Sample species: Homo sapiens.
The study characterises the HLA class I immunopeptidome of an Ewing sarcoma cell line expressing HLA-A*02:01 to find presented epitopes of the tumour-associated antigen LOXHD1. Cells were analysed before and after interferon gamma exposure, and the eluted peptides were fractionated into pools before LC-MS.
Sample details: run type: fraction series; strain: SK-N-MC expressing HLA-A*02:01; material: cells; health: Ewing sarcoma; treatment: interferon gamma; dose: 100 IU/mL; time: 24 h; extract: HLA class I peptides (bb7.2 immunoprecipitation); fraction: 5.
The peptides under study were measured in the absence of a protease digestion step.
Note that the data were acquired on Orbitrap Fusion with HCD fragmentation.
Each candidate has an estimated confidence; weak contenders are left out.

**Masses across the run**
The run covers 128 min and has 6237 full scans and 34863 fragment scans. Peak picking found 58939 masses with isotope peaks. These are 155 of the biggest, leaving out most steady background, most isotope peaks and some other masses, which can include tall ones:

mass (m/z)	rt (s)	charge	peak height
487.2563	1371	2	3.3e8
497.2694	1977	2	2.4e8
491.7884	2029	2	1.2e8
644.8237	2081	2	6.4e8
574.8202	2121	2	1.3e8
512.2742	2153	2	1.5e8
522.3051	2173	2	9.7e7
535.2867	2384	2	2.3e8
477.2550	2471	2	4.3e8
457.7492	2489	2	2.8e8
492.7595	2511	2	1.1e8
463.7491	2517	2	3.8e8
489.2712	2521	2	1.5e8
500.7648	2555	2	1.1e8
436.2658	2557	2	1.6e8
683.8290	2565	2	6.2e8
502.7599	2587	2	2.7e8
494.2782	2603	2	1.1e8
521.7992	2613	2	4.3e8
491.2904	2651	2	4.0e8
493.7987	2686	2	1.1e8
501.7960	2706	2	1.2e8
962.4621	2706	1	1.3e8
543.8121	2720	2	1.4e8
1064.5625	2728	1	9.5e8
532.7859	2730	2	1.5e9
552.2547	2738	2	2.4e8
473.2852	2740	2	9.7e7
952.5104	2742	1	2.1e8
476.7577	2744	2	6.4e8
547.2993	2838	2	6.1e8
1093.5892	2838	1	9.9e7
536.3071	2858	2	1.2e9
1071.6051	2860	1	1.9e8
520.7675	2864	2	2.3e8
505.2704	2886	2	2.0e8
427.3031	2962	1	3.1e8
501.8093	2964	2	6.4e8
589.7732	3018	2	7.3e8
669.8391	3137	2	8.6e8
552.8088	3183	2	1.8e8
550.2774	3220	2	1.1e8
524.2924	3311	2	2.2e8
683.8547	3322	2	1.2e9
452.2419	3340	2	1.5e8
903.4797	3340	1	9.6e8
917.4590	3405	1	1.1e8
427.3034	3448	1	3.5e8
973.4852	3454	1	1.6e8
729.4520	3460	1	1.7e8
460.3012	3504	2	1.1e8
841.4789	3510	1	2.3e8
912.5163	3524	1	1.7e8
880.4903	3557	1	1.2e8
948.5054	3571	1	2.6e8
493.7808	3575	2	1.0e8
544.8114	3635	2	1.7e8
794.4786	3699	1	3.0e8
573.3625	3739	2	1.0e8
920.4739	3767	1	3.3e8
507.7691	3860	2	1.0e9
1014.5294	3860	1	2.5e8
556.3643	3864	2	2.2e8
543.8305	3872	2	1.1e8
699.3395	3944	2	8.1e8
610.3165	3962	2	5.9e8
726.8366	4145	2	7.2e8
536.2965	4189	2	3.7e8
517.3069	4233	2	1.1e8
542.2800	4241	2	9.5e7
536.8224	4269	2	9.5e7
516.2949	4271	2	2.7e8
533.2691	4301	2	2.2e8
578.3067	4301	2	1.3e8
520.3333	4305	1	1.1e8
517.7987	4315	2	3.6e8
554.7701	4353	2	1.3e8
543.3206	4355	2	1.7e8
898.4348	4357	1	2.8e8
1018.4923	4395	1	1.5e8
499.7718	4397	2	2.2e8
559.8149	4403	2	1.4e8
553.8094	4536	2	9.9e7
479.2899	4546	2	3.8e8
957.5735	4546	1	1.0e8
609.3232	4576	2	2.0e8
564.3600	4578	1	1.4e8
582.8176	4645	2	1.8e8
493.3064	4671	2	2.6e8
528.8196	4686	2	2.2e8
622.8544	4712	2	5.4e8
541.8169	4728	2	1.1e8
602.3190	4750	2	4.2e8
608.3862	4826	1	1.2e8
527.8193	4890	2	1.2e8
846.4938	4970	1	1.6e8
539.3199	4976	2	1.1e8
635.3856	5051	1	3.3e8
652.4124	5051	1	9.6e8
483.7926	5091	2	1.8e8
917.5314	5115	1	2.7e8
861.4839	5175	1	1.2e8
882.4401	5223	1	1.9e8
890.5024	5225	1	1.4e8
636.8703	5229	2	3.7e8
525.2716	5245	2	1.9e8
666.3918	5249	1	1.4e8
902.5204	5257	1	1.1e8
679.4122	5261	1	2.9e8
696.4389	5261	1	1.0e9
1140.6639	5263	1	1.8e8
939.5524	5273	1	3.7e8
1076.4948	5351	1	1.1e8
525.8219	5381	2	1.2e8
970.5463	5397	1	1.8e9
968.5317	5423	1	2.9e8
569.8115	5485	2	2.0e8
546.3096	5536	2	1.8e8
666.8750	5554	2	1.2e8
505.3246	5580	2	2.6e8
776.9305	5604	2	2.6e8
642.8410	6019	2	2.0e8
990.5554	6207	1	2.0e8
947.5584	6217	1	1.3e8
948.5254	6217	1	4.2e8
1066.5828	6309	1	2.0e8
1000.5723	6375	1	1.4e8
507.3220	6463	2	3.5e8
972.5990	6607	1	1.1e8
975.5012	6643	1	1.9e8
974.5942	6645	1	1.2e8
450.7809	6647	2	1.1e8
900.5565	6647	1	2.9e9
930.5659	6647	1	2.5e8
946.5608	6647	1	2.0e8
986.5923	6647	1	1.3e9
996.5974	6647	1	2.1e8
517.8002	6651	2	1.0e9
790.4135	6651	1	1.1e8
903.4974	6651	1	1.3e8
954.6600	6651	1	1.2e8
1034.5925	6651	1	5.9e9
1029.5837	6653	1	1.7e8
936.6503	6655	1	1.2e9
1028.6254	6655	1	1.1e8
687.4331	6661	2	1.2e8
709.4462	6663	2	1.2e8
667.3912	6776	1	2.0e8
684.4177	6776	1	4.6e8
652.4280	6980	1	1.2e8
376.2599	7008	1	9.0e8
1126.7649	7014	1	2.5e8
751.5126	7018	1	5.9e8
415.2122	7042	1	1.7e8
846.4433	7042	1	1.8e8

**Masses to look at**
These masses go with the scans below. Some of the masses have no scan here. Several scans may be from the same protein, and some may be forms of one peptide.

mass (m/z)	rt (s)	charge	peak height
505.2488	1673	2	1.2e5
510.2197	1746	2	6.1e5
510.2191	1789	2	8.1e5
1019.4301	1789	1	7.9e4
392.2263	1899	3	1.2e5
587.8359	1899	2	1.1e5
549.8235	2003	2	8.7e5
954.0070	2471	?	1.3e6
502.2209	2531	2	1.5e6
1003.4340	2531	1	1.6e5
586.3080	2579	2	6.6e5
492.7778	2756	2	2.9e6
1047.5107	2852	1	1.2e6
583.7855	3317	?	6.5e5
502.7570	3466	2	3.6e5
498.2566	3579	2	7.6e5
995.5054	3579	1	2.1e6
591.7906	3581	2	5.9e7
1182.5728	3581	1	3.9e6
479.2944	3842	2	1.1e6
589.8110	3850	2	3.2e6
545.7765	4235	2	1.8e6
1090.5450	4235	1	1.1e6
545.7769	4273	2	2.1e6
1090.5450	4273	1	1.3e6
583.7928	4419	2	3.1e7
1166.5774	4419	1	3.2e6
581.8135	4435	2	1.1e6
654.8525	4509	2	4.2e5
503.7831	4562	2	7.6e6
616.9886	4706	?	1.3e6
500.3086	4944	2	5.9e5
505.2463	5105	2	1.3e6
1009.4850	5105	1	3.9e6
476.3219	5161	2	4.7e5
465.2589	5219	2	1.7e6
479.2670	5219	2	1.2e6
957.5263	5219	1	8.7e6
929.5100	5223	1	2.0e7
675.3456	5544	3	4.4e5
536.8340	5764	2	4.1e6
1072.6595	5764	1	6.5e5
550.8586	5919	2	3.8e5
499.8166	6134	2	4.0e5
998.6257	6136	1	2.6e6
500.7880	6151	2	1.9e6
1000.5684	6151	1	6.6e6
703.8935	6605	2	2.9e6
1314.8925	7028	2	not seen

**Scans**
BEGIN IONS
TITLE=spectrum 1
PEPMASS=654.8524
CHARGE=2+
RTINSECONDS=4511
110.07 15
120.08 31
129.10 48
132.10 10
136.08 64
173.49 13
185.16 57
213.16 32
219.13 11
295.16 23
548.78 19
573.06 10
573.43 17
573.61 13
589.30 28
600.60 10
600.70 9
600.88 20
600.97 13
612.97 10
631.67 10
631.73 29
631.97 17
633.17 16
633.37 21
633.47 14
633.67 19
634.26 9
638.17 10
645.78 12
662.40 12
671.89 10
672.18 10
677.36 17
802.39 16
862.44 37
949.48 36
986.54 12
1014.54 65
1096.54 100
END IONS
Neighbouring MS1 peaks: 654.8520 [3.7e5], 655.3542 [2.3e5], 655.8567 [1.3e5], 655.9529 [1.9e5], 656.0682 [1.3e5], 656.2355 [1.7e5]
Sequences that fit:
1) VLFSPRDAQYL (0.99)
Protein: tRNA wybutosine-synthesizing protein 5 (TYW5, A2RUC4)
Fragment ions:
* 132.10 = y_1
* 295.16 = y_2
* 862.44 = y_7
* 949.48 = y_8
* 1096.54 = y_9
* 548.78 = y_9²⁺
* 213.16 = b_2
* 1014.54 = b_9
* 589.30 = b_10²⁺
* 185.16 = a_2
* 986.54 = a_9
* 120.08 = imm. F
* 136.08 = imm. Y

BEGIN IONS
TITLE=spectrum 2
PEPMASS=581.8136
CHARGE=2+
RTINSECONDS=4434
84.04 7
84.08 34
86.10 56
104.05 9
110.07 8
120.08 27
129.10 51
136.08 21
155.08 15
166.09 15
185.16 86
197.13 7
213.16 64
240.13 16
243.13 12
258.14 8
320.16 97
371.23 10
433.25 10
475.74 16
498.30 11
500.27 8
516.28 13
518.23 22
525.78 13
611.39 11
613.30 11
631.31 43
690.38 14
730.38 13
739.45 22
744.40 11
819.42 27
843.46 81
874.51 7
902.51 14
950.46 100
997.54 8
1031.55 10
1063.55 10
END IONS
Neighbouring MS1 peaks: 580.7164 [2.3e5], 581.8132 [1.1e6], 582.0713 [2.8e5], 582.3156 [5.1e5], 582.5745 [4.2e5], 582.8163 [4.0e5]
Sequences that fit:
1) VLMEKELPGF (0.99)
Protein: Protein S100-P (S100P, P25815)
Fragment ions:
* 166.09 = y_1
* 320.16 = y_3
* 433.25 = y_4
* 690.38 = y_6
* 819.42 = y_7
* 950.46 = y_8
* 475.74 = y_8²⁺
* 1063.55 = y_9
* 213.16 = b_2
* 730.38 = b_6
* 843.46 = b_7
* 997.54 = b_9
* 185.16 = a_2
* 155.08 = internal-PG
* 240.13 = internal-EK-H2O
* 243.13 = internal-EL
* 258.14 = internal-EK
* 371.23 = internal-KEL
* 500.27 = internal-EKEL
* 518.23 = internal-MEKE
* 84.04 = imm. E-H2O
* 84.08 = imm. K-NH3
* 86.10 = imm. L/I
* 104.05 = imm. M
* 120.08 = imm. F
Another precursor seems to contribute: RLVEIQYEL, charge 2, m/z 581.83; its peaks: b_4 498.30, b_5 611.39, b_6 739.45, b_7 902.51, b_8 1031.55

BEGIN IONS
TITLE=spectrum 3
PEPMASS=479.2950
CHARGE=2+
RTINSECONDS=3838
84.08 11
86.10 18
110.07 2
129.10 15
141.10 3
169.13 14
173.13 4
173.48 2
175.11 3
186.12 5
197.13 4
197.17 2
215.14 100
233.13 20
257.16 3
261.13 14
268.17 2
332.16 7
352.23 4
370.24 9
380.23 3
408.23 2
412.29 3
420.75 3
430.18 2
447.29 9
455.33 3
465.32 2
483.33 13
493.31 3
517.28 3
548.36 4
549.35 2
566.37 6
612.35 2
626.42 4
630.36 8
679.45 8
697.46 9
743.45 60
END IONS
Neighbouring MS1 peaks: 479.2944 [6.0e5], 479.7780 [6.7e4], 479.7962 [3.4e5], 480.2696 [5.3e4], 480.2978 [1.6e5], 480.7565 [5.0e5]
Sequences that fit:
1) M[Oxidation]LAGKLIPV (0.99)
Protein: U3 small nucleolar RNA-associated protein 18 homolog (UTP18, Q9Y5J1)
Fragment ions:
* 215.14 = y_2
* 626.42 = y_6
* 697.46 = y_7
* 261.13 = b_2
* 332.16 = b_3
* 517.28 = b_5
* 630.36 = b_6
* 743.45 = b_7
* 420.75 = b_8²⁺
* 197.13 = y_2-H2O
* 268.17 = b_3-CH4SO
* 566.37 = b_6-CH4SO
* 612.35 = b_6-H2O
* 679.45 = b_7-CH4SO
* 233.13 = a_2
* 447.29 = p-CH4SO²⁺
* 186.12 = internal-GK
* 257.16 = internal-AGK
* 370.24 = internal-LAGK
* 412.29 = internal-GKLI
* 84.08 = imm. K-NH3
* 86.10 = imm. L/I

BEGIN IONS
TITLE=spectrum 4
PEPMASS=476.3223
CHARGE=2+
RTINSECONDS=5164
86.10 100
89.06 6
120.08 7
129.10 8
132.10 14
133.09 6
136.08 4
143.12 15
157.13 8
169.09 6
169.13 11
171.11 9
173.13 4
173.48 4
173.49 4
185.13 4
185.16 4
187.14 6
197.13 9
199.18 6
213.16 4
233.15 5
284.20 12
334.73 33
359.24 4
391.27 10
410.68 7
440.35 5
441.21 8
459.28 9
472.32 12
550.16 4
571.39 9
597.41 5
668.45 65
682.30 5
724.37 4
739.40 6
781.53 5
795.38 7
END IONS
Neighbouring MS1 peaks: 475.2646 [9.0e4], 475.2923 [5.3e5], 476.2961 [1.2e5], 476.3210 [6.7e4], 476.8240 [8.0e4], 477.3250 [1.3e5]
Sequences that fit:
1) GLLPVLLRA (0.85)
2) GLLPIARVL (0.10)
Different peptides fit this precursor.
Protein: Major facilitator superfamily domain-containing protein 3 (MFSD3, Q96ES6)
Fragment ions for the first candidate:
* 359.24 = y_3
* 472.32 = y_4
* 571.39 = y_5
* 668.45 = y_6
* 334.73 = y_6²⁺
* 781.53 = y_7
* 391.27 = y_7²⁺
* 171.11 = b_2
* 284.20 = b_3
* 143.12 = a_2
* 169.13 = internal-PV-CO
* 185.16 = internal-VL-CO
* 197.13 = internal-PV
* 213.16 = internal-VL
* 86.10 = imm. L/I

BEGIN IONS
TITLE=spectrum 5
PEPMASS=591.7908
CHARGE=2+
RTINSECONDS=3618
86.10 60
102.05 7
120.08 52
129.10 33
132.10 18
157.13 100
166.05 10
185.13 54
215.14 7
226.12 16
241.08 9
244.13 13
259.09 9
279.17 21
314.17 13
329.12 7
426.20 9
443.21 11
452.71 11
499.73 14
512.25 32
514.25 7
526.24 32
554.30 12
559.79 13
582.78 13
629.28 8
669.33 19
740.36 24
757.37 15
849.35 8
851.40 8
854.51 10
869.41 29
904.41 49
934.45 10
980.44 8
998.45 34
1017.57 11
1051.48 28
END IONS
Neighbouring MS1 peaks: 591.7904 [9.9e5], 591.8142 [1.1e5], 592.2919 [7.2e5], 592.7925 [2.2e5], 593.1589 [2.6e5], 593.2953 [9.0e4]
Sequences that fit:
1) ALEEADKM[Oxidation]FL (0.99)
Protein: EP300-interacting inhibitor of differentiation 1 (EID1, Q9Y6B2)
Fragment ions:
* 132.10 = y_1
* 279.17 = y_2
* 426.20 = y_3
* 554.30 = y_4
* 669.33 = y_5
* 740.36 = y_6
* 869.41 = y_7
* 998.45 = y_8
* 499.73 = y_8²⁺
* 185.13 = b_2
* 314.17 = b_3
* 443.21 = b_4
* 514.25 = b_5
* 629.28 = b_6
* 757.37 = b_7
* 904.41 = b_8
* 452.71 = b_8²⁺
* 1051.48 = b_9
* 526.24 = b_9²⁺
* 851.40 = y_7-H2O
* 934.45 = y_8-CH4SO
* 980.44 = y_8-H2O
* 157.13 = a_2
* 559.79 = p-CH4SO²⁺
* 582.78 = p-H2O²⁺
* 241.08 = internal-EE-H2O
* 244.13 = internal-DK
* 259.09 = internal-EE
* 86.10 = imm. L/I
* 102.05 = imm. E
* 120.08 = imm. F

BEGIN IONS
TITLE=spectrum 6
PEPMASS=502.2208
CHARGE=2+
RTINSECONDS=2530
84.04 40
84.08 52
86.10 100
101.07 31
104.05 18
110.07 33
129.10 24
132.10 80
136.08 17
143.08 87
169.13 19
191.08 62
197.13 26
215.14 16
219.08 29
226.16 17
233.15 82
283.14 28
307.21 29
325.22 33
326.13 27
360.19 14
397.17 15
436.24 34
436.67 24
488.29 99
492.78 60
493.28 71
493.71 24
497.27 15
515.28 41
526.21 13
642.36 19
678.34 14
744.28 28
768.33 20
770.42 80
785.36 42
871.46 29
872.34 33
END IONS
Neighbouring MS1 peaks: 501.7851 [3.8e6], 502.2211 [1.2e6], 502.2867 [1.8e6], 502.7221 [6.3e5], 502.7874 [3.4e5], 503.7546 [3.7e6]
Sequences that fit:
1) SMMGHAEQL (0.90)
Protein: Kinesin-like protein KIF13A (KIF13A, Q9H1H9)
Fragment ions:
* 132.10 = y_1
* 785.36 = y_7
* 219.08 = b_2
* 744.28 = b_7
* 872.34 = b_8
* 436.67 = b_8²⁺
* 768.33 = y_7-NH3
* 191.08 = a_2
* 493.71 = p-NH3²⁺
* 326.13 = internal-MGH
* 397.17 = internal-MGHA
* 84.04 = imm. E-H2O
* 86.10 = imm. L/I
* 101.07 = imm. Q
* 104.05 = imm. M
* 110.07 = imm. H

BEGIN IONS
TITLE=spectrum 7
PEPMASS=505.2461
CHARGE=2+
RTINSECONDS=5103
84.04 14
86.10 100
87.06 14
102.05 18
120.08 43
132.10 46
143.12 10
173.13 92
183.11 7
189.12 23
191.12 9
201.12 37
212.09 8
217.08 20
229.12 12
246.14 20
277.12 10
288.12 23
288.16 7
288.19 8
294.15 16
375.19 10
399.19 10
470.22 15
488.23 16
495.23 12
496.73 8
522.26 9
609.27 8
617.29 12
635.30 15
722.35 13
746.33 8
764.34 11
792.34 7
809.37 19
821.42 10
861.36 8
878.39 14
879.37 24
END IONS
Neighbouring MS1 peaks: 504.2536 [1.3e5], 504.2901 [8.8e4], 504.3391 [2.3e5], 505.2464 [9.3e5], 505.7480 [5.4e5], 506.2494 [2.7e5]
Sequences that fit:
1) SLSEAFENL (0.99)
Protein: Holliday junction recognition protein (HJURP, Q8NCD3)
Fragment ions:
* 132.10 = y_1
* 246.14 = y_2
* 375.19 = y_3
* 522.26 = y_4
* 809.37 = y_7
* 201.12 = b_2
* 288.16 = b_3
* 488.23 = b_5
* 635.30 = b_6
* 764.34 = b_7
* 878.39 = b_8
* 229.12 = y_2-NH3
* 792.34 = y_7-NH3
* 183.11 = b_2-H2O
* 399.19 = b_4-H2O
* 470.22 = b_5-H2O
* 617.29 = b_6-H2O
* 746.33 = b_7-H2O
* 861.36 = b_8-NH3
* 173.13 = a_2
* 496.73 = p-NH3²⁺
* 217.08 = internal-SE
* 277.12 = internal-FE
* 288.12 = internal-SEA
* 84.04 = imm. E-H2O
* 86.10 = imm. L/I
* 87.06 = imm. N
* 102.05 = imm. E
* 120.08 = imm. F

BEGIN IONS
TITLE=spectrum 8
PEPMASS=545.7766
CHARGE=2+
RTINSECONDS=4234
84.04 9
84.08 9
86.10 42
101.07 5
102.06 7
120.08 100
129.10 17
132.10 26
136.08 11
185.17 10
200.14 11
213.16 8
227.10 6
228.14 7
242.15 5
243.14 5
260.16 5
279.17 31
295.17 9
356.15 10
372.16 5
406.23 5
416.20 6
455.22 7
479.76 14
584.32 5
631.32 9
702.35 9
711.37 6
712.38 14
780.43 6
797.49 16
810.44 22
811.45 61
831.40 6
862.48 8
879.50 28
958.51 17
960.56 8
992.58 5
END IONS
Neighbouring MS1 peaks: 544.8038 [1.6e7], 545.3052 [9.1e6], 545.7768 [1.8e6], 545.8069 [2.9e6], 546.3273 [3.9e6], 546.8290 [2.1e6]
Sequences that fit:
1) QLM[Oxidation]EIAEQL (0.95)
Protein: Divergent protein kinase domain 2A (DIPK2A, Q8NDZ4)
Fragment ions:
* 132.10 = y_1
* 260.16 = y_2
* 242.15 = b_2
* 631.32 = b_5
* 702.35 = b_6
* 831.40 = b_7
* 243.14 = y_2-NH3
* 372.16 = b_3-NH3
* 101.07 = a_1
* 84.04 = imm. E-H2O
* 86.10 = imm. L/I
* 102.06 = imm. E
Another precursor seems to contribute: VLVDRTIYI, charge 2, m/z 546.33; its peaks: b_2 213.16, y_2 295.17, y_6 780.43, b_7 797.49, y_7 879.50, b_8 960.56, y_8 992.58

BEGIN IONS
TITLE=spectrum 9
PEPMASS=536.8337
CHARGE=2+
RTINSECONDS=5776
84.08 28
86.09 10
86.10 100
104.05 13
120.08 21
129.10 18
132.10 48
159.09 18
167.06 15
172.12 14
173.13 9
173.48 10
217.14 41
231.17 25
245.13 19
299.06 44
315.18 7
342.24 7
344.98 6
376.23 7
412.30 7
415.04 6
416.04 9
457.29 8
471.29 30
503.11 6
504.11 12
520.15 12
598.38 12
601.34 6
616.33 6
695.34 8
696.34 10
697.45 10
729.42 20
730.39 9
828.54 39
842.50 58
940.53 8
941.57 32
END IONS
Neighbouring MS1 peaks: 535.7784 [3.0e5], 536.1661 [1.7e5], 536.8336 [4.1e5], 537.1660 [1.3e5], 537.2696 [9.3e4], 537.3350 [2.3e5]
Sequences that fit:
1) MIWKGLIVL (0.99)
Protein: Signal peptidase complex catalytic subunit SEC11C (SEC11C, Q9BY50)
Fragment ions:
* 132.10 = y_1
* 231.17 = y_2
* 828.54 = y_7
* 245.13 = b_2
* 616.33 = b_5
* 729.42 = b_6
* 842.50 = b_7
* 941.57 = b_8
* 471.29 = b_8²⁺
* 217.14 = a_2
* 315.18 = internal-WK
* 412.30 = internal-KGLI
* 84.08 = imm. K-NH3
* 86.10 = imm. L/I
* 104.05 = imm. M
* 159.09 = imm. W

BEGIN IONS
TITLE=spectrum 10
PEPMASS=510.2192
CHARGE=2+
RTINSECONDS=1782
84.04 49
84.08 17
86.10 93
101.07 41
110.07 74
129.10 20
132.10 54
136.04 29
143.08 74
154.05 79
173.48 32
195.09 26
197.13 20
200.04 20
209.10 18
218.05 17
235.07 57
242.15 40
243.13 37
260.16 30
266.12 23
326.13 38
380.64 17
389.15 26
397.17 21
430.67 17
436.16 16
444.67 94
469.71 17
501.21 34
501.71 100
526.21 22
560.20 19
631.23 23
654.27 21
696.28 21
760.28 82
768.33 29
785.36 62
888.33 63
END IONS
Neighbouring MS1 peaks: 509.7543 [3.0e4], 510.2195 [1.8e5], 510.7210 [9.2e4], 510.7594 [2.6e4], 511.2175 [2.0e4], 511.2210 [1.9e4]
Relative to scan 6, the neutral mass is about 16.00 Da heavier. The peaks in common include scan 6's y_1 and y_7. Moved by the same mass, divided by the ion's charge: that scan's b_2 to 235.07, b_7 to 760.28, b_8 to 888.33, b_8²⁺ to 444.67.
Sequences that fit:
1) SM[Oxidation]MGHAEQL (0.99)
Protein: Kinesin-like protein KIF13A (KIF13A, Q9H1H9)
Fragment ions:
* 132.10 = y_1
* 260.16 = y_2
* 785.36 = y_7
* 235.07 = b_2
* 560.20 = b_5
* 631.23 = b_6
* 760.28 = b_7
* 380.64 = b_7²⁺
* 888.33 = b_8
* 444.67 = b_8²⁺
* 242.15 = y_2-H2O
* 243.13 = y_2-NH3
* 768.33 = y_7-NH3
* 696.28 = b_7-CH4SO
* 436.16 = b_8-NH3²⁺
* 501.21 = p-H2O²⁺
* 501.71 = p-NH3²⁺
* 195.09 = internal-GH
* 209.10 = internal-HA
* 266.12 = internal-GHA
* 326.13 = internal-MGH
* 397.17 = internal-MGHA
* 84.04 = imm. E-H2O
* 86.10 = imm. L/I
* 101.07 = imm. Q
* 110.07 = imm. H

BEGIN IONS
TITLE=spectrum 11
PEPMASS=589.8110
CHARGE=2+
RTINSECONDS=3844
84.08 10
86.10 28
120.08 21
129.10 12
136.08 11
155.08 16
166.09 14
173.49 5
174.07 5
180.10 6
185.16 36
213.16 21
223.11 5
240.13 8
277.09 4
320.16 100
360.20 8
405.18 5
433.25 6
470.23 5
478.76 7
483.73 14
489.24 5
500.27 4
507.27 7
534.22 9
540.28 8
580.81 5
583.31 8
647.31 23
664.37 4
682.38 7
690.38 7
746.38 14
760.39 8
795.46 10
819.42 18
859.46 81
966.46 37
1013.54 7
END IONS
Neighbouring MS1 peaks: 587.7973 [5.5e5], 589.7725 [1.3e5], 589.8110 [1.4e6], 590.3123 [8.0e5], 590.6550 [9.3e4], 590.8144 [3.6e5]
Compared with scan 2, the neutral mass is about 15.99 Da heavier. The peaks in common include that scan's b_2, y_1, y_3, y_4, y_6 and y_7. Shifted by that mass, divided by the ion's charge: that scan's b_6 to 746.38, b_7 to 859.46, b_9 to 1013.54, y_8 to 966.46, y_8²⁺ to 483.73.
Sequences that fit:
1) VLM[Oxidation]EKELPGF (0.99)
Protein: Protein S100-P (S100P, P25815)
Fragment ions:
* 166.09 = y_1
* 223.11 = y_2
* 320.16 = y_3
* 433.25 = y_4
* 690.38 = y_6
* 819.42 = y_7
* 966.46 = y_8
* 483.73 = y_8²⁺
* 540.28 = y_9²⁺
* 213.16 = b_2
* 360.20 = b_3
* 489.24 = b_4
* 746.38 = b_6
* 859.46 = b_7
* 478.76 = b_8²⁺
* 1013.54 = b_9
* 507.27 = b_9²⁺
* 682.38 = b_6-CH4SO
* 795.46 = b_7-CH4SO
* 185.16 = a_2
* 580.81 = p-H2O²⁺
* 155.08 = internal-PG
* 277.09 = internal-M[Oxidation]E
* 405.18 = internal-M[Oxidation]EK
* 500.27 = internal-EKEL
* 534.22 = internal-M[Oxidation]EKE
* 84.08 = imm. K-NH3
* 86.10 = imm. L/I
* 120.08 = imm. F

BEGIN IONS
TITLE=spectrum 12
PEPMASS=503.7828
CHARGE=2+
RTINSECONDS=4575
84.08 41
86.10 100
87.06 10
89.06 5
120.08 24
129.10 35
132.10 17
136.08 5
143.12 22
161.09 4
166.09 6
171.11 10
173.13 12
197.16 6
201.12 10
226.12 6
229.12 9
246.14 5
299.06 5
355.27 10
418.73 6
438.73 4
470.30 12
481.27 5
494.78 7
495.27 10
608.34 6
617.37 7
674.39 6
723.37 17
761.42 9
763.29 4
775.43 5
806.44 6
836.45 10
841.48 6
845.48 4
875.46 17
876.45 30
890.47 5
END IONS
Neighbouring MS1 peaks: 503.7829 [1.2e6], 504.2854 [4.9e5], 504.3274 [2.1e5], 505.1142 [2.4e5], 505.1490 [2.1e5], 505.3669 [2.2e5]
Sequences that fit:
1) GILDYKNAL (0.65)
2) GLIDLSNKF (0.15)
Different peptides fit this precursor.
Fragment ions for the first candidate:
* 132.10 = y_1
* 608.34 = y_5
* 723.37 = y_6
* 836.45 = y_7
* 418.73 = y_7²⁺
* 171.11 = b_2
* 875.46 = b_8
* 143.12 = a_2
* 494.78 = p-H2O²⁺
* 495.27 = p-NH3²⁺
* 201.12 = internal-LD-CO
* 229.12 = internal-LD
* 84.08 = imm. K-NH3
* 86.10 = imm. L/I
* 87.06 = imm. N
* 136.08 = imm. Y

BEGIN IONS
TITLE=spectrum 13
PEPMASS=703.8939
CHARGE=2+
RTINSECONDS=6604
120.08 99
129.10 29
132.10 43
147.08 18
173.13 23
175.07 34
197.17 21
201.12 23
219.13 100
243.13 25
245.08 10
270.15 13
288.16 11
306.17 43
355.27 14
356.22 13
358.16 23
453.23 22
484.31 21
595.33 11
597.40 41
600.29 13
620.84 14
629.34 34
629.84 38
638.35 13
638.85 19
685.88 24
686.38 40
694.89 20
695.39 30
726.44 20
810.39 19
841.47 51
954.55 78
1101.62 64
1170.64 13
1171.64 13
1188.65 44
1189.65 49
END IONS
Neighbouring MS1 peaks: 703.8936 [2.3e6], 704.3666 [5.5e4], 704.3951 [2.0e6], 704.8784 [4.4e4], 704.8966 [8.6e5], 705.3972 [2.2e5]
Sequences that fit:
1) KILEIEDLFSSL (0.99)
Protein: Protein PALS1 (PALS1, Q8N3R9)
Fragment ions:
* 132.10 = y_1
* 219.13 = y_2
* 306.17 = y_3
* 453.23 = y_4
* 810.39 = y_7
* 355.27 = b_3
* 484.31 = b_4
* 597.40 = b_5
* 726.44 = b_6
* 841.47 = b_7
* 954.55 = b_8
* 1101.62 = b_9
* 1188.65 = b_10
* 638.35 = b_11²⁺
* 201.12 = y_2-H2O
* 288.16 = y_3-H2O
* 1170.64 = b_10-H2O
* 629.34 = b_11-H2O²⁺
* 694.89 = p-H2O²⁺
* 147.08 = internal-SS-CO
* 175.07 = internal-SS
* 243.13 = internal-LE
* 245.08 = internal-ED
* 356.22 = internal-ILE
* 358.16 = internal-IED
* 120.08 = imm. F
* 629.84 = b_11-H2O²⁺ iso1
* 638.85 = b_11²⁺ iso1
* 695.39 = p-H2O²⁺ iso1
* 1171.64 = b_10-H2O iso1
* 1189.65 = b_10 iso1

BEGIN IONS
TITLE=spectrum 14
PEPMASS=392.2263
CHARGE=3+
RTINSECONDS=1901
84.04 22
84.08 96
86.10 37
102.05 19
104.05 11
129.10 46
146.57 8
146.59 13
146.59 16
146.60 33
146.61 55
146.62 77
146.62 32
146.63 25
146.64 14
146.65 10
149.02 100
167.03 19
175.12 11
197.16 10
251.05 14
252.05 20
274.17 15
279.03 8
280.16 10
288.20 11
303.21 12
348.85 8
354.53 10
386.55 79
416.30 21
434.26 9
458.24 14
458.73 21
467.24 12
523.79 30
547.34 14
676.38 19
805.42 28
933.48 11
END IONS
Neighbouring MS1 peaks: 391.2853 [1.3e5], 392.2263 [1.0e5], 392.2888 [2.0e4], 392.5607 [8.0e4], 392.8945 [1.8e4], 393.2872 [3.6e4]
Sequences that fit:
1) KLQEEMKRL (0.99)
Protein: Microprocessor complex subunit DGCR8 (DGCR8, Q8WYQ5)
Fragment ions:
* 288.20 = y_2
* 416.30 = y_3
* 547.34 = y_4
* 274.17 = y_4²⁺
* 676.38 = y_5
* 805.42 = y_6
* 933.48 = y_7
* 467.24 = y_7²⁺
* 523.79 = y_8²⁺
* 458.24 = y_7-H2O²⁺
* 458.73 = y_7-NH3²⁺
* 386.55 = p-NH3³⁺
* 84.04 = imm. E-H2O
* 84.08 = imm. K-NH3
* 86.10 = imm. L/I
* 102.05 = imm. E
* 104.05 = imm. M

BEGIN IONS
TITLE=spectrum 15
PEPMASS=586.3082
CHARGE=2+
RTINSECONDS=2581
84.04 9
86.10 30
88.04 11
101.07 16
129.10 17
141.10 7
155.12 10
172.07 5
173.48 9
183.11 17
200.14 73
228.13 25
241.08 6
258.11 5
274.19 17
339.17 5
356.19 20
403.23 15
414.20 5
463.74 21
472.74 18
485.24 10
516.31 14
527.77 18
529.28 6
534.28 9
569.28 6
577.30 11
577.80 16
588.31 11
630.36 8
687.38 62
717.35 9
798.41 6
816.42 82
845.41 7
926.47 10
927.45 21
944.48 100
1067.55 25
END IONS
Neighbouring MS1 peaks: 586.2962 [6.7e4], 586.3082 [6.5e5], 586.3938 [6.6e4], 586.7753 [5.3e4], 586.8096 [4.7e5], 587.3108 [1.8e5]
Sequences that fit:
1) NLQEGNLERV (0.99)
Protein: Transmembrane emp24 domain-containing protein 1 (TMED1, Q13445)
Fragment ions:
* 274.19 = y_2
* 403.23 = y_3
* 516.31 = y_4
* 630.36 = y_5
* 687.38 = y_6
* 816.42 = y_7
* 944.48 = y_8
* 472.74 = y_8²⁺
* 529.28 = y_9²⁺
* 228.13 = b_2
* 356.19 = b_3
* 485.24 = b_4
* 527.77 = b_9²⁺
* 798.41 = y_7-H2O
* 926.47 = y_8-H2O
* 927.45 = y_8-NH3
* 463.74 = y_8-H2O²⁺
* 339.17 = b_3-NH3
* 200.14 = a_2
* 577.30 = p-H2O²⁺
* 577.80 = p-NH3²⁺
* 172.07 = internal-GN
* 258.11 = internal-QE
* 84.04 = imm. E-H2O
* 86.10 = imm. L/I
* 101.07 = imm. Q

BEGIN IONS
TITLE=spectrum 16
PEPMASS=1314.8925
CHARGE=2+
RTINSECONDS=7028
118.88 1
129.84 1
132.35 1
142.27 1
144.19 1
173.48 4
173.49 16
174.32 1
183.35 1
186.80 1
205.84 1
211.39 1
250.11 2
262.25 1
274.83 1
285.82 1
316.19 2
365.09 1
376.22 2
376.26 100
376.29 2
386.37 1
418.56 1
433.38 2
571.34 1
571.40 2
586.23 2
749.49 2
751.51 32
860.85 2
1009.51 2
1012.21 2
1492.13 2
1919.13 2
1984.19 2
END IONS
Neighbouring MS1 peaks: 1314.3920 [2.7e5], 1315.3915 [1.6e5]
Sequences that fit: none found

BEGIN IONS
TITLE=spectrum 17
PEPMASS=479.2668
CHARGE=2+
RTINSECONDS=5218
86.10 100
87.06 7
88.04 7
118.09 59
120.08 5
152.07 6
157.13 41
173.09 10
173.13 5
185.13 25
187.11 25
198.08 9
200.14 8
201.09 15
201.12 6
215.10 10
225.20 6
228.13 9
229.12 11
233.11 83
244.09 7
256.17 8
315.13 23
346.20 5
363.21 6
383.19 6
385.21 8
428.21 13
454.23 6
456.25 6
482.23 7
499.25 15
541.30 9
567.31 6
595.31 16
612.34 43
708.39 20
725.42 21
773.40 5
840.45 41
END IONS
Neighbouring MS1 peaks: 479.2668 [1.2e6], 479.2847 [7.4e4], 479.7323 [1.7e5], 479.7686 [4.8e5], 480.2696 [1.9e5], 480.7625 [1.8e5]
Sequences that fit:
1) AIAENLLDV (0.99)
Protein: Protein ELYS (AHCTF1, Q8WYP5)
Fragment ions:
* 118.09 = y_1
* 233.11 = y_2
* 346.20 = y_3
* 773.40 = y_7
* 185.13 = b_2
* 256.17 = b_3
* 385.21 = b_4
* 499.25 = b_5
* 612.34 = b_6
* 725.42 = b_7
* 840.45 = b_8
* 215.10 = y_2-H2O
* 482.23 = b_5-NH3
* 595.31 = b_6-NH3
* 708.39 = b_7-NH3
* 157.13 = a_2
* 173.09 = internal-AE-CO
* 200.14 = internal-NL-CO
* 201.09 = internal-AE
* 201.12 = internal-LD-CO
* 228.13 = internal-NL
* 229.12 = internal-LD
* 244.09 = internal-EN
* 315.13 = internal-AEN
* 428.21 = internal-IAEN
* 456.25 = internal-NLLD
* 86.10 = imm. L/I
* 87.06 = imm. N
* 88.04 = imm. D

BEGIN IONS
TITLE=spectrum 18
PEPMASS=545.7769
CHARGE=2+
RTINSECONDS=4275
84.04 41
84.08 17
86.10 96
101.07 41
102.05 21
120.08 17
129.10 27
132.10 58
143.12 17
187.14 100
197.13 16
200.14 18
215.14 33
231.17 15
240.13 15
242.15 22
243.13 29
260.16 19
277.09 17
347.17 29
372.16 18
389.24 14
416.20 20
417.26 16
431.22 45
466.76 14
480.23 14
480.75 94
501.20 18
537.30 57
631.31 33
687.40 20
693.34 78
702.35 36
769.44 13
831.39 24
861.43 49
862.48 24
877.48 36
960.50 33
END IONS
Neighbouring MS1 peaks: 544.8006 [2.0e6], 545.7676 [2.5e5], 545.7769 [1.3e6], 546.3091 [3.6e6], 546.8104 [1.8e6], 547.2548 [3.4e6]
Same precursor as scan 8. The peaks in common include that scan's b_2, b_5, b_6, b_7, y_1 and y_2.
Sequences that fit:
1) QLM[Oxidation]EIAEQL (0.99)
Protein: Divergent protein kinase domain 2A (DIPK2A, Q8NDZ4)
Fragment ions:
* 132.10 = y_1
* 260.16 = y_2
* 242.15 = b_2
* 631.31 = b_5
* 702.35 = b_6
* 831.39 = b_7
* 243.13 = y_2-NH3
* 372.16 = b_3-NH3
* 501.20 = b_4-NH3
* 101.07 = a_1
* 84.04 = imm. E-H2O
* 86.10 = imm. L/I
* 102.05 = imm. E

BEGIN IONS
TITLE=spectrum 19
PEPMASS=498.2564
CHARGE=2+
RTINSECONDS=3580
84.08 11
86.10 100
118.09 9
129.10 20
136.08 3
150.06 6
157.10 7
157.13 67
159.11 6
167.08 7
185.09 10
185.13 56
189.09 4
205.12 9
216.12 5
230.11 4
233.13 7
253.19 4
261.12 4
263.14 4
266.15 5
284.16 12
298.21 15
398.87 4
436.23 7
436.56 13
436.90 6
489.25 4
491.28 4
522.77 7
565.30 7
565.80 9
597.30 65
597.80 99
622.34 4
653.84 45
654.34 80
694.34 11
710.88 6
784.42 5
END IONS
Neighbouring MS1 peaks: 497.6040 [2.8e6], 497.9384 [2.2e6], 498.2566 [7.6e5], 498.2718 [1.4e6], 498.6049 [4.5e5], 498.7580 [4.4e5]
Sequences that fit:
1) STLPYTQSV (0.99)
Protein: A-kinase anchor protein 1, mitochondrial (AKAP1, Q92667)
Fragment ions:
* 118.09 = y_1
* 205.12 = y_2
* 694.34 = y_6
* 189.09 = b_2
* 284.16 = b_3-H2O
* 489.25 = p-H2O²⁺
* 86.10 = imm. L/I
* 136.08 = imm. Y

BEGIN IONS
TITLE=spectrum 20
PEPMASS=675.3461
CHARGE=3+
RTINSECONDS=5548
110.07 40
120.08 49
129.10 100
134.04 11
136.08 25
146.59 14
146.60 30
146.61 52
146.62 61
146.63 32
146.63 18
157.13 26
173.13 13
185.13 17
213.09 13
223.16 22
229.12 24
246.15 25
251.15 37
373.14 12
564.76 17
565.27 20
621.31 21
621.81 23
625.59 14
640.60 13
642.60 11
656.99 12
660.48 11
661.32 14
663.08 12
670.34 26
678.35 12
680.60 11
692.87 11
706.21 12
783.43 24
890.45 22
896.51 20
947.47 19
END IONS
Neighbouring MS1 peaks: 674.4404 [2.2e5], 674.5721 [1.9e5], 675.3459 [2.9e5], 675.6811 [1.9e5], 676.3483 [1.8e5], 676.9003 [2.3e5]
Sequences that fit: none found

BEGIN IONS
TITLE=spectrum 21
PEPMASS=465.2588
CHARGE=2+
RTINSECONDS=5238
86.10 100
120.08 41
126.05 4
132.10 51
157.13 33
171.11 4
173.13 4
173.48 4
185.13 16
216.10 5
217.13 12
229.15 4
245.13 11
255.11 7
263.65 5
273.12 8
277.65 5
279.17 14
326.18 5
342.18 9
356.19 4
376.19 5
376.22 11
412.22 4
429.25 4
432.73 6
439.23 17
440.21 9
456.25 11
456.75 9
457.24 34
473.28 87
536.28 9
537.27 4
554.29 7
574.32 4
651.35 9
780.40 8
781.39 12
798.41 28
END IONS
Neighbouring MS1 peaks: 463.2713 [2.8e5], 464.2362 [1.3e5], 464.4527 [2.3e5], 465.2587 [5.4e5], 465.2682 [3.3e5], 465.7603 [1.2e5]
Sequences that fit:
1) ALGNTPPFL (0.99)
Protein: YTH domain-containing family protein 3 (YTHDF3, Q7Z739)
Fragment ions:
* 132.10 = y_1
* 279.17 = y_2
* 376.22 = y_3
* 473.28 = y_4
* 574.32 = y_5
* 185.13 = b_2
* 356.19 = b_4
* 457.24 = b_5
* 554.29 = b_6
* 651.35 = b_7
* 798.41 = b_8
* 439.23 = b_5-H2O
* 440.21 = b_5-NH3
* 536.28 = b_6-H2O
* 537.27 = b_6-NH3
* 780.40 = b_8-H2O
* 781.39 = b_8-NH3
* 157.13 = a_2
* 429.25 = a_5
* 456.25 = p-H2O²⁺
* 456.75 = p-NH3²⁺
* 171.11 = internal-LG
* 216.10 = internal-NT
* 217.13 = internal-PF-CO
* 245.13 = internal-PF
* 255.11 = internal-GNT-H2O
* 273.12 = internal-GNT
* 342.18 = internal-PPF
* 86.10 = imm. L/I
* 120.08 = imm. F

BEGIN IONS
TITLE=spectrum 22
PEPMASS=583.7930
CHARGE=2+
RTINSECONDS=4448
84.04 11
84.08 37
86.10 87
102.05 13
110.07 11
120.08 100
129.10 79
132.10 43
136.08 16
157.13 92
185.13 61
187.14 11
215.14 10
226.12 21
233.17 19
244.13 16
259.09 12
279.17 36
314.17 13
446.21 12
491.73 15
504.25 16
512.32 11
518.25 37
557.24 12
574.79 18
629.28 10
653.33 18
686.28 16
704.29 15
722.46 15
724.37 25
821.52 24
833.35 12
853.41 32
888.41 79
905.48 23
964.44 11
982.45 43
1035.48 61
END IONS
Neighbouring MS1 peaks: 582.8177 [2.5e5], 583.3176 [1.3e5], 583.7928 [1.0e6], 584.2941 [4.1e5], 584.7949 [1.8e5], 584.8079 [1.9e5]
Against scan 5, this peptide measures about 16.00 Da lighter. The peaks in common include that scan's b_2, b_3, b_6, y_1 and y_2. Moved by the same mass, divided by the ion's charge: that scan's b_8 to 888.41, b_9 to 1035.48, b_9²⁺ to 518.25, y_5 to 653.33, y_6 to 724.37.
Sequences that fit:
1) ALEEADKMFL (0.99)
Protein: EP300-interacting inhibitor of differentiation 1 (EID1, Q9Y6B2)
Fragment ions:
* 132.10 = y_1
* 279.17 = y_2
* 653.33 = y_5
* 724.37 = y_6
* 853.41 = y_7
* 982.45 = y_8
* 491.73 = y_8²⁺
* 185.13 = b_2
* 314.17 = b_3
* 629.28 = b_6
* 888.41 = b_8
* 1035.48 = b_9
* 518.25 = b_9²⁺
* 964.44 = y_8-H2O
* 157.13 = a_2
* 574.79 = p-H2O²⁺
* 244.13 = internal-DK
* 259.09 = internal-EE
* 446.21 = internal-ADKM
* 84.04 = imm. E-H2O
* 84.08 = imm. K-NH3
* 86.10 = imm. L/I
* 102.05 = imm. E
* 120.08 = imm. F

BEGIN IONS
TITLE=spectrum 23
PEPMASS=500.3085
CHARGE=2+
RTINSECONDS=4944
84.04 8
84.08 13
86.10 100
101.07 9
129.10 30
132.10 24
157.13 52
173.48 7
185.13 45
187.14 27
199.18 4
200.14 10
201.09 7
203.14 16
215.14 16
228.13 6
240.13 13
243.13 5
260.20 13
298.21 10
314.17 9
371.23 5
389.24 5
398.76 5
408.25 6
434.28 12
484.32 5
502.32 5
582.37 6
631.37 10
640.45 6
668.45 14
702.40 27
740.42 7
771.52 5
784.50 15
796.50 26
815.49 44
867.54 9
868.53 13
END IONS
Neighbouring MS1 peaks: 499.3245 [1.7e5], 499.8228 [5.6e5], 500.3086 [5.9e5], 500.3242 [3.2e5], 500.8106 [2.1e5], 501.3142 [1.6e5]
Sequences that fit:
1) ALLAELEKI (0.99)
Protein: Spliceosome-associated protein CWC15 homolog (CWC15, Q9P013)
Fragment ions:
* 132.10 = y_1
* 260.20 = y_2
* 389.24 = y_3
* 502.32 = y_4
* 631.37 = y_5
* 702.40 = y_6
* 815.49 = y_7
* 408.25 = y_7²⁺
* 185.13 = b_2
* 298.21 = b_3
* 740.42 = b_7
* 371.23 = y_3-H2O
* 157.13 = a_2
* 201.09 = internal-AE
* 243.13 = internal-EL
* 314.17 = internal-LAE
* 84.04 = imm. E-H2O
* 84.08 = imm. K-NH3
* 86.10 = imm. L/I
Another precursor seems to contribute: TLLRALQAL, charge 2, m/z 499.82; its peaks: y_2 203.14, b_2 215.14, b_4 484.32, b_6 668.45, y_7 784.50, b_7 796.50, b_8 867.54

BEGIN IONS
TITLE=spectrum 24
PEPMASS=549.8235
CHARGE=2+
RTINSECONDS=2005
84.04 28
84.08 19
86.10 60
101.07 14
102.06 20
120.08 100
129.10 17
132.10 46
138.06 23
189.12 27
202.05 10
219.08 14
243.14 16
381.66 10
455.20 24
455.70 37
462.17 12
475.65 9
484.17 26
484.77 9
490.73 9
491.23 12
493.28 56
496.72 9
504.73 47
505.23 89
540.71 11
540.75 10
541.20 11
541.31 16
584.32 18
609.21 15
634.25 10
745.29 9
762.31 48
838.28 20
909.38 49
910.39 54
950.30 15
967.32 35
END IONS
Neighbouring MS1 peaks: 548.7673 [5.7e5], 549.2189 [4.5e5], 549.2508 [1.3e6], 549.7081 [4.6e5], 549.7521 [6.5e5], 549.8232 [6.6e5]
Sequences that fit:
1) RLQGEVQRL (0.45)
Protein: Vesicle-associated membrane protein-associated protein B/C (VAPB, O95292), if the peptide is right
Fragment ions:
* 132.10 = y_1
* 584.32 = b_5
* 541.31 = p-NH3²⁺
* 84.04 = imm. E-H2O
* 86.10 = imm. L/I
* 101.07 = imm. Q
* 102.06 = imm. E

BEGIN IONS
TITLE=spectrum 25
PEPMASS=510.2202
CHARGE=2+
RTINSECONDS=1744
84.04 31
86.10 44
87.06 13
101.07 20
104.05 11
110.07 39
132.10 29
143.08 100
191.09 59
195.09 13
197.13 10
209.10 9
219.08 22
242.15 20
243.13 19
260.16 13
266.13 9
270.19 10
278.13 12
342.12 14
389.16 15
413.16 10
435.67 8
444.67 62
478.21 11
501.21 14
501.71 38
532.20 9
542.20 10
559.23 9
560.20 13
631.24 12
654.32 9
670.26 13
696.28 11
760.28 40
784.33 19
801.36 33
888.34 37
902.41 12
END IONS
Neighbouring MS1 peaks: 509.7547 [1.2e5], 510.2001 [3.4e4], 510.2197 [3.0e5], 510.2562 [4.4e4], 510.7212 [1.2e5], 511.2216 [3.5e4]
Same precursor as scan 10. A modification may sit on another residue here, which would move the fragments between the two sites. Shared peaks include that scan's b_5, b_6, b_7, b_8, b_8²⁺, y_1 and y_2.
Sequences that fit:
1) SMM[Oxidation]GHAEQL (0.99)
Protein: Kinesin-like protein KIF13A (KIF13A, Q9H1H9)
Fragment ions:
* 132.10 = y_1
* 260.16 = y_2
* 654.32 = y_6
* 801.36 = y_7
* 219.08 = b_2
* 560.20 = b_5
* 631.24 = b_6
* 760.28 = b_7
* 888.34 = b_8
* 444.67 = b_8²⁺
* 242.15 = y_2-H2O
* 243.13 = y_2-NH3
* 784.33 = y_7-NH3
* 696.28 = b_7-CH4SO
* 435.67 = b_8-H2O²⁺
* 191.09 = a_2
* 532.20 = a_5
* 501.21 = p-H2O²⁺
* 501.71 = p-NH3²⁺
* 195.09 = internal-GH
* 209.10 = internal-HA
* 266.13 = internal-GHA
* 342.12 = internal-M[Oxidation]GH
* 413.16 = internal-M[Oxidation]GHA
* 84.04 = imm. E-H2O
* 86.10 = imm. L/I
* 101.07 = imm. Q
* 104.05 = imm. M
* 110.07 = imm. H

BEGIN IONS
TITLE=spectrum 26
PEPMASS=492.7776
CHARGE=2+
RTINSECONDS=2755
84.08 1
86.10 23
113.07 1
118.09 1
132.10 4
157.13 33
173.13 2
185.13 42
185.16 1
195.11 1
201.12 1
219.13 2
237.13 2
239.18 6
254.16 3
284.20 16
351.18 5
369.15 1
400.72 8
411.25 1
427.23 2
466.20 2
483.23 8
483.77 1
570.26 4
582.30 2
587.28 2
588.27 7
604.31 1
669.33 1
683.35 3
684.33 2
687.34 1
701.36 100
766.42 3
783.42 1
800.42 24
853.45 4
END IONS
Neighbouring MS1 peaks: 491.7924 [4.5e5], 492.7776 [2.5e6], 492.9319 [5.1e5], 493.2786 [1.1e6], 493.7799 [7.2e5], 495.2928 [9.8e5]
Sequences that fit:
1) ALVPRNDSL (0.99)
Protein: Holliday junction recognition protein (HJURP, Q8NCD3)
Fragment ions:
* 132.10 = y_1
* 219.13 = y_2
* 604.31 = y_5
* 701.36 = y_6
* 351.18 = y_6²⁺
* 800.42 = y_7
* 400.72 = y_7²⁺
* 185.13 = b_2
* 284.20 = b_3
* 766.42 = b_7
* 853.45 = b_8
* 427.23 = b_8²⁺
* 201.12 = y_2-H2O
* 587.28 = y_5-NH3
* 683.35 = y_6-H2O
* 684.33 = y_6-NH3
* 157.13 = a_2
* 483.77 = p-H2O²⁺
* 254.16 = internal-PR
* 483.23 = internal-PRND
* 570.26 = internal-PRNDS
* 86.10 = imm. L/I

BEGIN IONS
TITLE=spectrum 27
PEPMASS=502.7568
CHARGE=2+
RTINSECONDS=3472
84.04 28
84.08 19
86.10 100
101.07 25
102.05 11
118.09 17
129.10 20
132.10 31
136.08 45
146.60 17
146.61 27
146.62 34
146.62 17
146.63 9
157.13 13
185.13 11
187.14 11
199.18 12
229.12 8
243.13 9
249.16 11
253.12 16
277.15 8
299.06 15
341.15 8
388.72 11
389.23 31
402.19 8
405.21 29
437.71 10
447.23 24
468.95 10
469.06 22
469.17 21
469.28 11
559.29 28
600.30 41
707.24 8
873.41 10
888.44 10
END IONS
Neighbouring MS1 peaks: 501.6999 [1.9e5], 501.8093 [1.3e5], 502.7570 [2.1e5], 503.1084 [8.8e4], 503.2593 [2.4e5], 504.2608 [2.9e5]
Sequences that fit:
1) YLQPGGEQL (0.95)
Protein: Spermatogenesis-associated protein 13 (SPATA13, Q96N96)
Fragment ions:
* 132.10 = y_1
* 600.30 = y_6
* 277.15 = b_2
* 405.21 = b_3
* 559.29 = b_5
* 873.41 = b_8
* 243.13 = y_2-NH3
* 249.16 = a_2
* 341.15 = internal-PGGE
* 84.04 = imm. E-H2O
* 86.10 = imm. L/I
* 101.07 = imm. Q
* 102.05 = imm. E
* 136.08 = imm. Y

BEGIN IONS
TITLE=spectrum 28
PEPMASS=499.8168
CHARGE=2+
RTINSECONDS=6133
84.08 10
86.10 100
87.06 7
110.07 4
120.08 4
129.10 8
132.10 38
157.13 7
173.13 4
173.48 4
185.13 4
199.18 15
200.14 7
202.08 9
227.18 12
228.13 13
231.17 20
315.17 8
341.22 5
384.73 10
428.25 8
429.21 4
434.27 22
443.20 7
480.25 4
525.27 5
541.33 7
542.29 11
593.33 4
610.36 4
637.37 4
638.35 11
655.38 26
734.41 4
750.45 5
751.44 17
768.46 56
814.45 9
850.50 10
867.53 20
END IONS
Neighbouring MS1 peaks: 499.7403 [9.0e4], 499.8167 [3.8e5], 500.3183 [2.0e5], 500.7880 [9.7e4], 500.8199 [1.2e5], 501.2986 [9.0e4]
Sequences that fit:
1) LLSNLNIVL (0.99)
Protein: Protein ELYS (AHCTF1, Q8WYP5)
Fragment ions:
* 132.10 = y_1
* 231.17 = y_2
* 227.18 = b_2
* 428.25 = b_4
* 541.33 = b_5
* 655.38 = b_6
* 768.46 = b_7
* 867.53 = b_8
* 637.37 = b_6-H2O
* 638.35 = b_6-NH3
* 750.45 = b_7-H2O
* 751.44 = b_7-NH3
* 850.50 = b_8-NH3
* 199.18 = a_2
* 200.14 = internal-NL-CO
* 202.08 = internal-SN
* 228.13 = internal-NL
* 315.17 = internal-LSN
* 341.22 = internal-LNI
* 429.21 = internal-SNLN
* 86.10 = imm. L/I
* 87.06 = imm. N

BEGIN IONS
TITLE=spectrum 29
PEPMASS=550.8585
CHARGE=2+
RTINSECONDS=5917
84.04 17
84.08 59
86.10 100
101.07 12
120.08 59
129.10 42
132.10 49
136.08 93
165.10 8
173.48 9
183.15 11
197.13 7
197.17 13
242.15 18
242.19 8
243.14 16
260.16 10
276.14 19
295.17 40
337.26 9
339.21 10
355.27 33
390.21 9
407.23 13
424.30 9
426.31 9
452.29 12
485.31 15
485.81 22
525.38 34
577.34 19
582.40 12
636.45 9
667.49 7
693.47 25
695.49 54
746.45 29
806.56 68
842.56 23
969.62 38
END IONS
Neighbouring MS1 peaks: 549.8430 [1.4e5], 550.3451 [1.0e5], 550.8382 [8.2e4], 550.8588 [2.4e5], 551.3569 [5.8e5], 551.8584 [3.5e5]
Sequences that fit:
1) KLLPLAGLYL (0.99)
Protein: Major facilitator superfamily domain-containing protein 3 (MFSD3, Q96ES6)
Fragment ions:
* 132.10 = y_1
* 295.17 = y_2
* 746.45 = y_7
* 242.19 = b_2
* 355.27 = b_3
* 636.45 = b_6
* 693.47 = b_7
* 806.56 = b_8
* 969.62 = b_9
* 485.31 = b_9²⁺
* 337.26 = b_3-H2O
* 242.15 = internal-LAG
* 339.21 = internal-PLAG
* 452.29 = internal-PLAGL
* 84.08 = imm. K-NH3
* 86.10 = imm. L/I
* 136.08 = imm. Y
Another precursor seems to contribute: KLIAVGIFQL, charge 2, m/z 551.36; its peaks: y_2 260.16, y_3 407.23, b_4 426.31, b_5 525.38, y_5 577.34, b_6 582.40, b_7 695.49, b_8 842.56

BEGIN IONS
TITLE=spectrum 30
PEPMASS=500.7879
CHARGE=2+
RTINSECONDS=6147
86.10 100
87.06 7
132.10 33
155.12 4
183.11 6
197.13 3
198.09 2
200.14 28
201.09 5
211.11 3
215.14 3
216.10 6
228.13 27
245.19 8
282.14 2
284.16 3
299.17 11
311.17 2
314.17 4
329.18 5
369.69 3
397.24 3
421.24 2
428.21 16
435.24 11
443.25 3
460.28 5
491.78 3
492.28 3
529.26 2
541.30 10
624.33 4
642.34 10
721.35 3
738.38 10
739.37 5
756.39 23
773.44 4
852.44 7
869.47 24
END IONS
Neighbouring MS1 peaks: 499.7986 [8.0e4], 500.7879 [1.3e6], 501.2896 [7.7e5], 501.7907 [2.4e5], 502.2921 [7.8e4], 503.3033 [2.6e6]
Sequences that fit:
1) NLAEITNLL (0.99)
Protein: RIB43A-like with coiled-coils protein 2 (RIBC2, Q9H4K1)
Fragment ions:
* 132.10 = y_1
* 245.19 = y_2
* 460.28 = y_4
* 773.44 = y_7
* 228.13 = b_2
* 299.17 = b_3
* 428.21 = b_4
* 541.30 = b_5
* 642.34 = b_6
* 756.39 = b_7
* 869.47 = b_8
* 443.25 = y_4-NH3
* 211.11 = b_2-NH3
* 282.14 = b_3-NH3
* 624.33 = b_6-H2O
* 738.38 = b_7-H2O
* 739.37 = b_7-NH3
* 852.44 = b_8-NH3
* 87.06 = a_1
* 200.14 = a_2
* 491.78 = p-H2O²⁺
* 197.13 = internal-IT-H2O
* 198.09 = internal-TN-H2O
* 201.09 = internal-AE
* 215.14 = internal-IT
* 216.10 = internal-TN
* 311.17 = internal-ITN-H2O
* 314.17 = internal-LAE
* 329.18 = internal-ITN
* 86.10 = imm. L/I
* 492.28 = p-H2O²⁺ iso1

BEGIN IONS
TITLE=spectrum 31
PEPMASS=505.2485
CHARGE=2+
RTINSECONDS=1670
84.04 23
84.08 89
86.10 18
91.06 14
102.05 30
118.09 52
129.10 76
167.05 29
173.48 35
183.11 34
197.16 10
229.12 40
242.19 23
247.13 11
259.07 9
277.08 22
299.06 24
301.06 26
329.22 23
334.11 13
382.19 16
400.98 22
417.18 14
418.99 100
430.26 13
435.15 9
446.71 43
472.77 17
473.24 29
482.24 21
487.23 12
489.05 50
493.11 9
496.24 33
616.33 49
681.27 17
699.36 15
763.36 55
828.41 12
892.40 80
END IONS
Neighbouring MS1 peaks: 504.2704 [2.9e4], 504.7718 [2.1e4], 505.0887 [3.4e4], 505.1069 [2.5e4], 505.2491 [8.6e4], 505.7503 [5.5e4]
Sequences that fit:
1) KLSTGEM[Oxidation]EV (0.99)
Protein: Zinc fingers and homeoboxes protein 3 (ZHX3, Q9H4I2)
Fragment ions:
* 118.09 = y_1
* 247.13 = y_2
* 681.27 = y_6
* 242.19 = b_2
* 329.22 = b_3
* 430.26 = b_4
* 616.33 = b_6
* 763.36 = b_7
* 382.19 = b_7²⁺
* 892.40 = b_8
* 446.71 = b_8²⁺
* 229.12 = y_2-H2O
* 699.36 = b_7-CH4SO
* 828.41 = b_8-CH4SO
* 473.24 = p-CH4SO²⁺
* 496.24 = p-H2O²⁺
* 334.11 = internal-GEM[Oxidation]
* 435.15 = internal-TGEM[Oxidation]
* 84.04 = imm. E-H2O
* 84.08 = imm. K-NH3
* 86.10 = imm. L/I
* 102.05 = imm. E

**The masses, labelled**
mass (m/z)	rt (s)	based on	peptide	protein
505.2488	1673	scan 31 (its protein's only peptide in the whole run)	KLSTGEM[Oxidation]EV	ZHX3 (rests on one peptide)
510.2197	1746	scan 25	SMM[Oxidation]GHAEQL	KIF13A
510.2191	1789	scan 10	SM[Oxidation]MGHAEQL	KIF13A
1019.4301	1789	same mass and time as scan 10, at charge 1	SM[Oxidation]MGHAEQL	KIF13A
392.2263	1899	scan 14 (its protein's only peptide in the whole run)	KLQEEMKRL	DGCR8 (rests on one peptide)
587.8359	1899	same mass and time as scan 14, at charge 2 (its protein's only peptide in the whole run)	KLQEEMKRL	DGCR8 (rests on one peptide)
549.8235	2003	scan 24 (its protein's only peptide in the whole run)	RLQGEVQRL (only a guess)	VAPB, if the peptide is right (rests on one peptide)
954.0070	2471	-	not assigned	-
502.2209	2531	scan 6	SMMGHAEQL	KIF13A
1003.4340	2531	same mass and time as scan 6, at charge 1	SMMGHAEQL	KIF13A
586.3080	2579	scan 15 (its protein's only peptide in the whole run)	NLQEGNLERV	TMED1 (rests on one peptide)
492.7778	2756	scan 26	ALVPRNDSL	HJURP
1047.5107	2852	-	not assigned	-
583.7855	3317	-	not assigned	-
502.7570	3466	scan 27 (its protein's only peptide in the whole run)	YLQPGGEQL	SPATA13 (rests on one peptide)
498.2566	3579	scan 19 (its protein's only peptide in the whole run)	STLPYTQSV	AKAP1 (rests on one peptide)
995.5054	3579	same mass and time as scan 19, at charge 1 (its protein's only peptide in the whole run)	STLPYTQSV	AKAP1 (rests on one peptide)
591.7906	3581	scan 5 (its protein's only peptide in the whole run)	ALEEADKM[Oxidation]FL	EID1 (rests on one peptide)
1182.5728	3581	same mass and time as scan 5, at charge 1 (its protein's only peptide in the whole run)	ALEEADKM[Oxidation]FL	EID1 (rests on one peptide)
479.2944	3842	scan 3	M[Oxidation]LAGKLIPV	UTP18
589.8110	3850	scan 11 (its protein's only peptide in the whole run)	VLM[Oxidation]EKELPGF	S100P (rests on one peptide)
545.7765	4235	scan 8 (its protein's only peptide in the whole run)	QLM[Oxidation]EIAEQL	DIPK2A (rests on one peptide)
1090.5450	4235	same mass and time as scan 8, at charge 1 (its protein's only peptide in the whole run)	QLM[Oxidation]EIAEQL	DIPK2A (rests on one peptide)
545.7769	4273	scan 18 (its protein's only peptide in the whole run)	QLM[Oxidation]EIAEQL	DIPK2A (rests on one peptide)
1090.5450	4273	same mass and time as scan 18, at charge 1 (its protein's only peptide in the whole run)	QLM[Oxidation]EIAEQL	DIPK2A (rests on one peptide)
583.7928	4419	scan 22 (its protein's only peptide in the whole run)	ALEEADKMFL	EID1 (rests on one peptide)
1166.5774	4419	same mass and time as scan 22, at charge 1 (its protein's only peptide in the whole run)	ALEEADKMFL	EID1 (rests on one peptide)
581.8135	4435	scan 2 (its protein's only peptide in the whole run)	VLMEKELPGF	S100P (rests on one peptide)
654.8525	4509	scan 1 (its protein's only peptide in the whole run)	VLFSPRDAQYL	TYW5 (rests on one peptide)
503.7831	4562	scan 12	GILDYKNAL (uncertain)	-
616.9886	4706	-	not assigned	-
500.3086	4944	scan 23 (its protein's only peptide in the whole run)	ALLAELEKI	CWC15 (rests on one peptide)
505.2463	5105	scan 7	SLSEAFENL	HJURP
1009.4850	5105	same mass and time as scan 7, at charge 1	SLSEAFENL	HJURP
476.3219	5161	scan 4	GLLPVLLRA	MFSD3
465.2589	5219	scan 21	ALGNTPPFL	YTHDF3
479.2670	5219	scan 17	AIAENLLDV	AHCTF1
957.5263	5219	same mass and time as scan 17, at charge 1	AIAENLLDV	AHCTF1
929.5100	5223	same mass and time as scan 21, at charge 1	ALGNTPPFL	YTHDF3
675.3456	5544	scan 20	not assigned	-
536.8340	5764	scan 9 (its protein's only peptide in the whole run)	MIWKGLIVL	SEC11C (rests on one peptide)
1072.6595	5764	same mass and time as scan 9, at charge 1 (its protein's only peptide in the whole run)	MIWKGLIVL	SEC11C (rests on one peptide)
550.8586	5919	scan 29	KLLPLAGLYL	MFSD3
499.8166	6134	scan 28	LLSNLNIVL	AHCTF1
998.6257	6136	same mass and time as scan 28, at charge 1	LLSNLNIVL	AHCTF1
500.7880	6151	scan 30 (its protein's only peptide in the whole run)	NLAEITNLL	RIBC2 (rests on one peptide)
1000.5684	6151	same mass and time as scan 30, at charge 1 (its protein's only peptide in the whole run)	NLAEITNLL	RIBC2 (rests on one peptide)
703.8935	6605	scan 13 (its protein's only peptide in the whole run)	KILEIEDLFSSL	PALS1 (rests on one peptide)
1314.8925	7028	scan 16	not assigned	-

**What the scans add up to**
- Scans 4 and 29: 2 peptides of Major facilitator superfamily domain-containing protein 3 (MFSD3, Q96ES6). These scans cover residues 4-13 and 24-32 of its 412 residues.
- Scans 7 and 26: 2 peptides of Holliday junction recognition protein (HJURP, Q8NCD3). These scans cover residues 226-234 and 496-504 of its 748 residues.
- Scans 17 and 28: 2 peptides of Protein ELYS (AHCTF1, Q8WYP5). These scans cover residues 627-635 and 1667-1675 of its 2266 residues.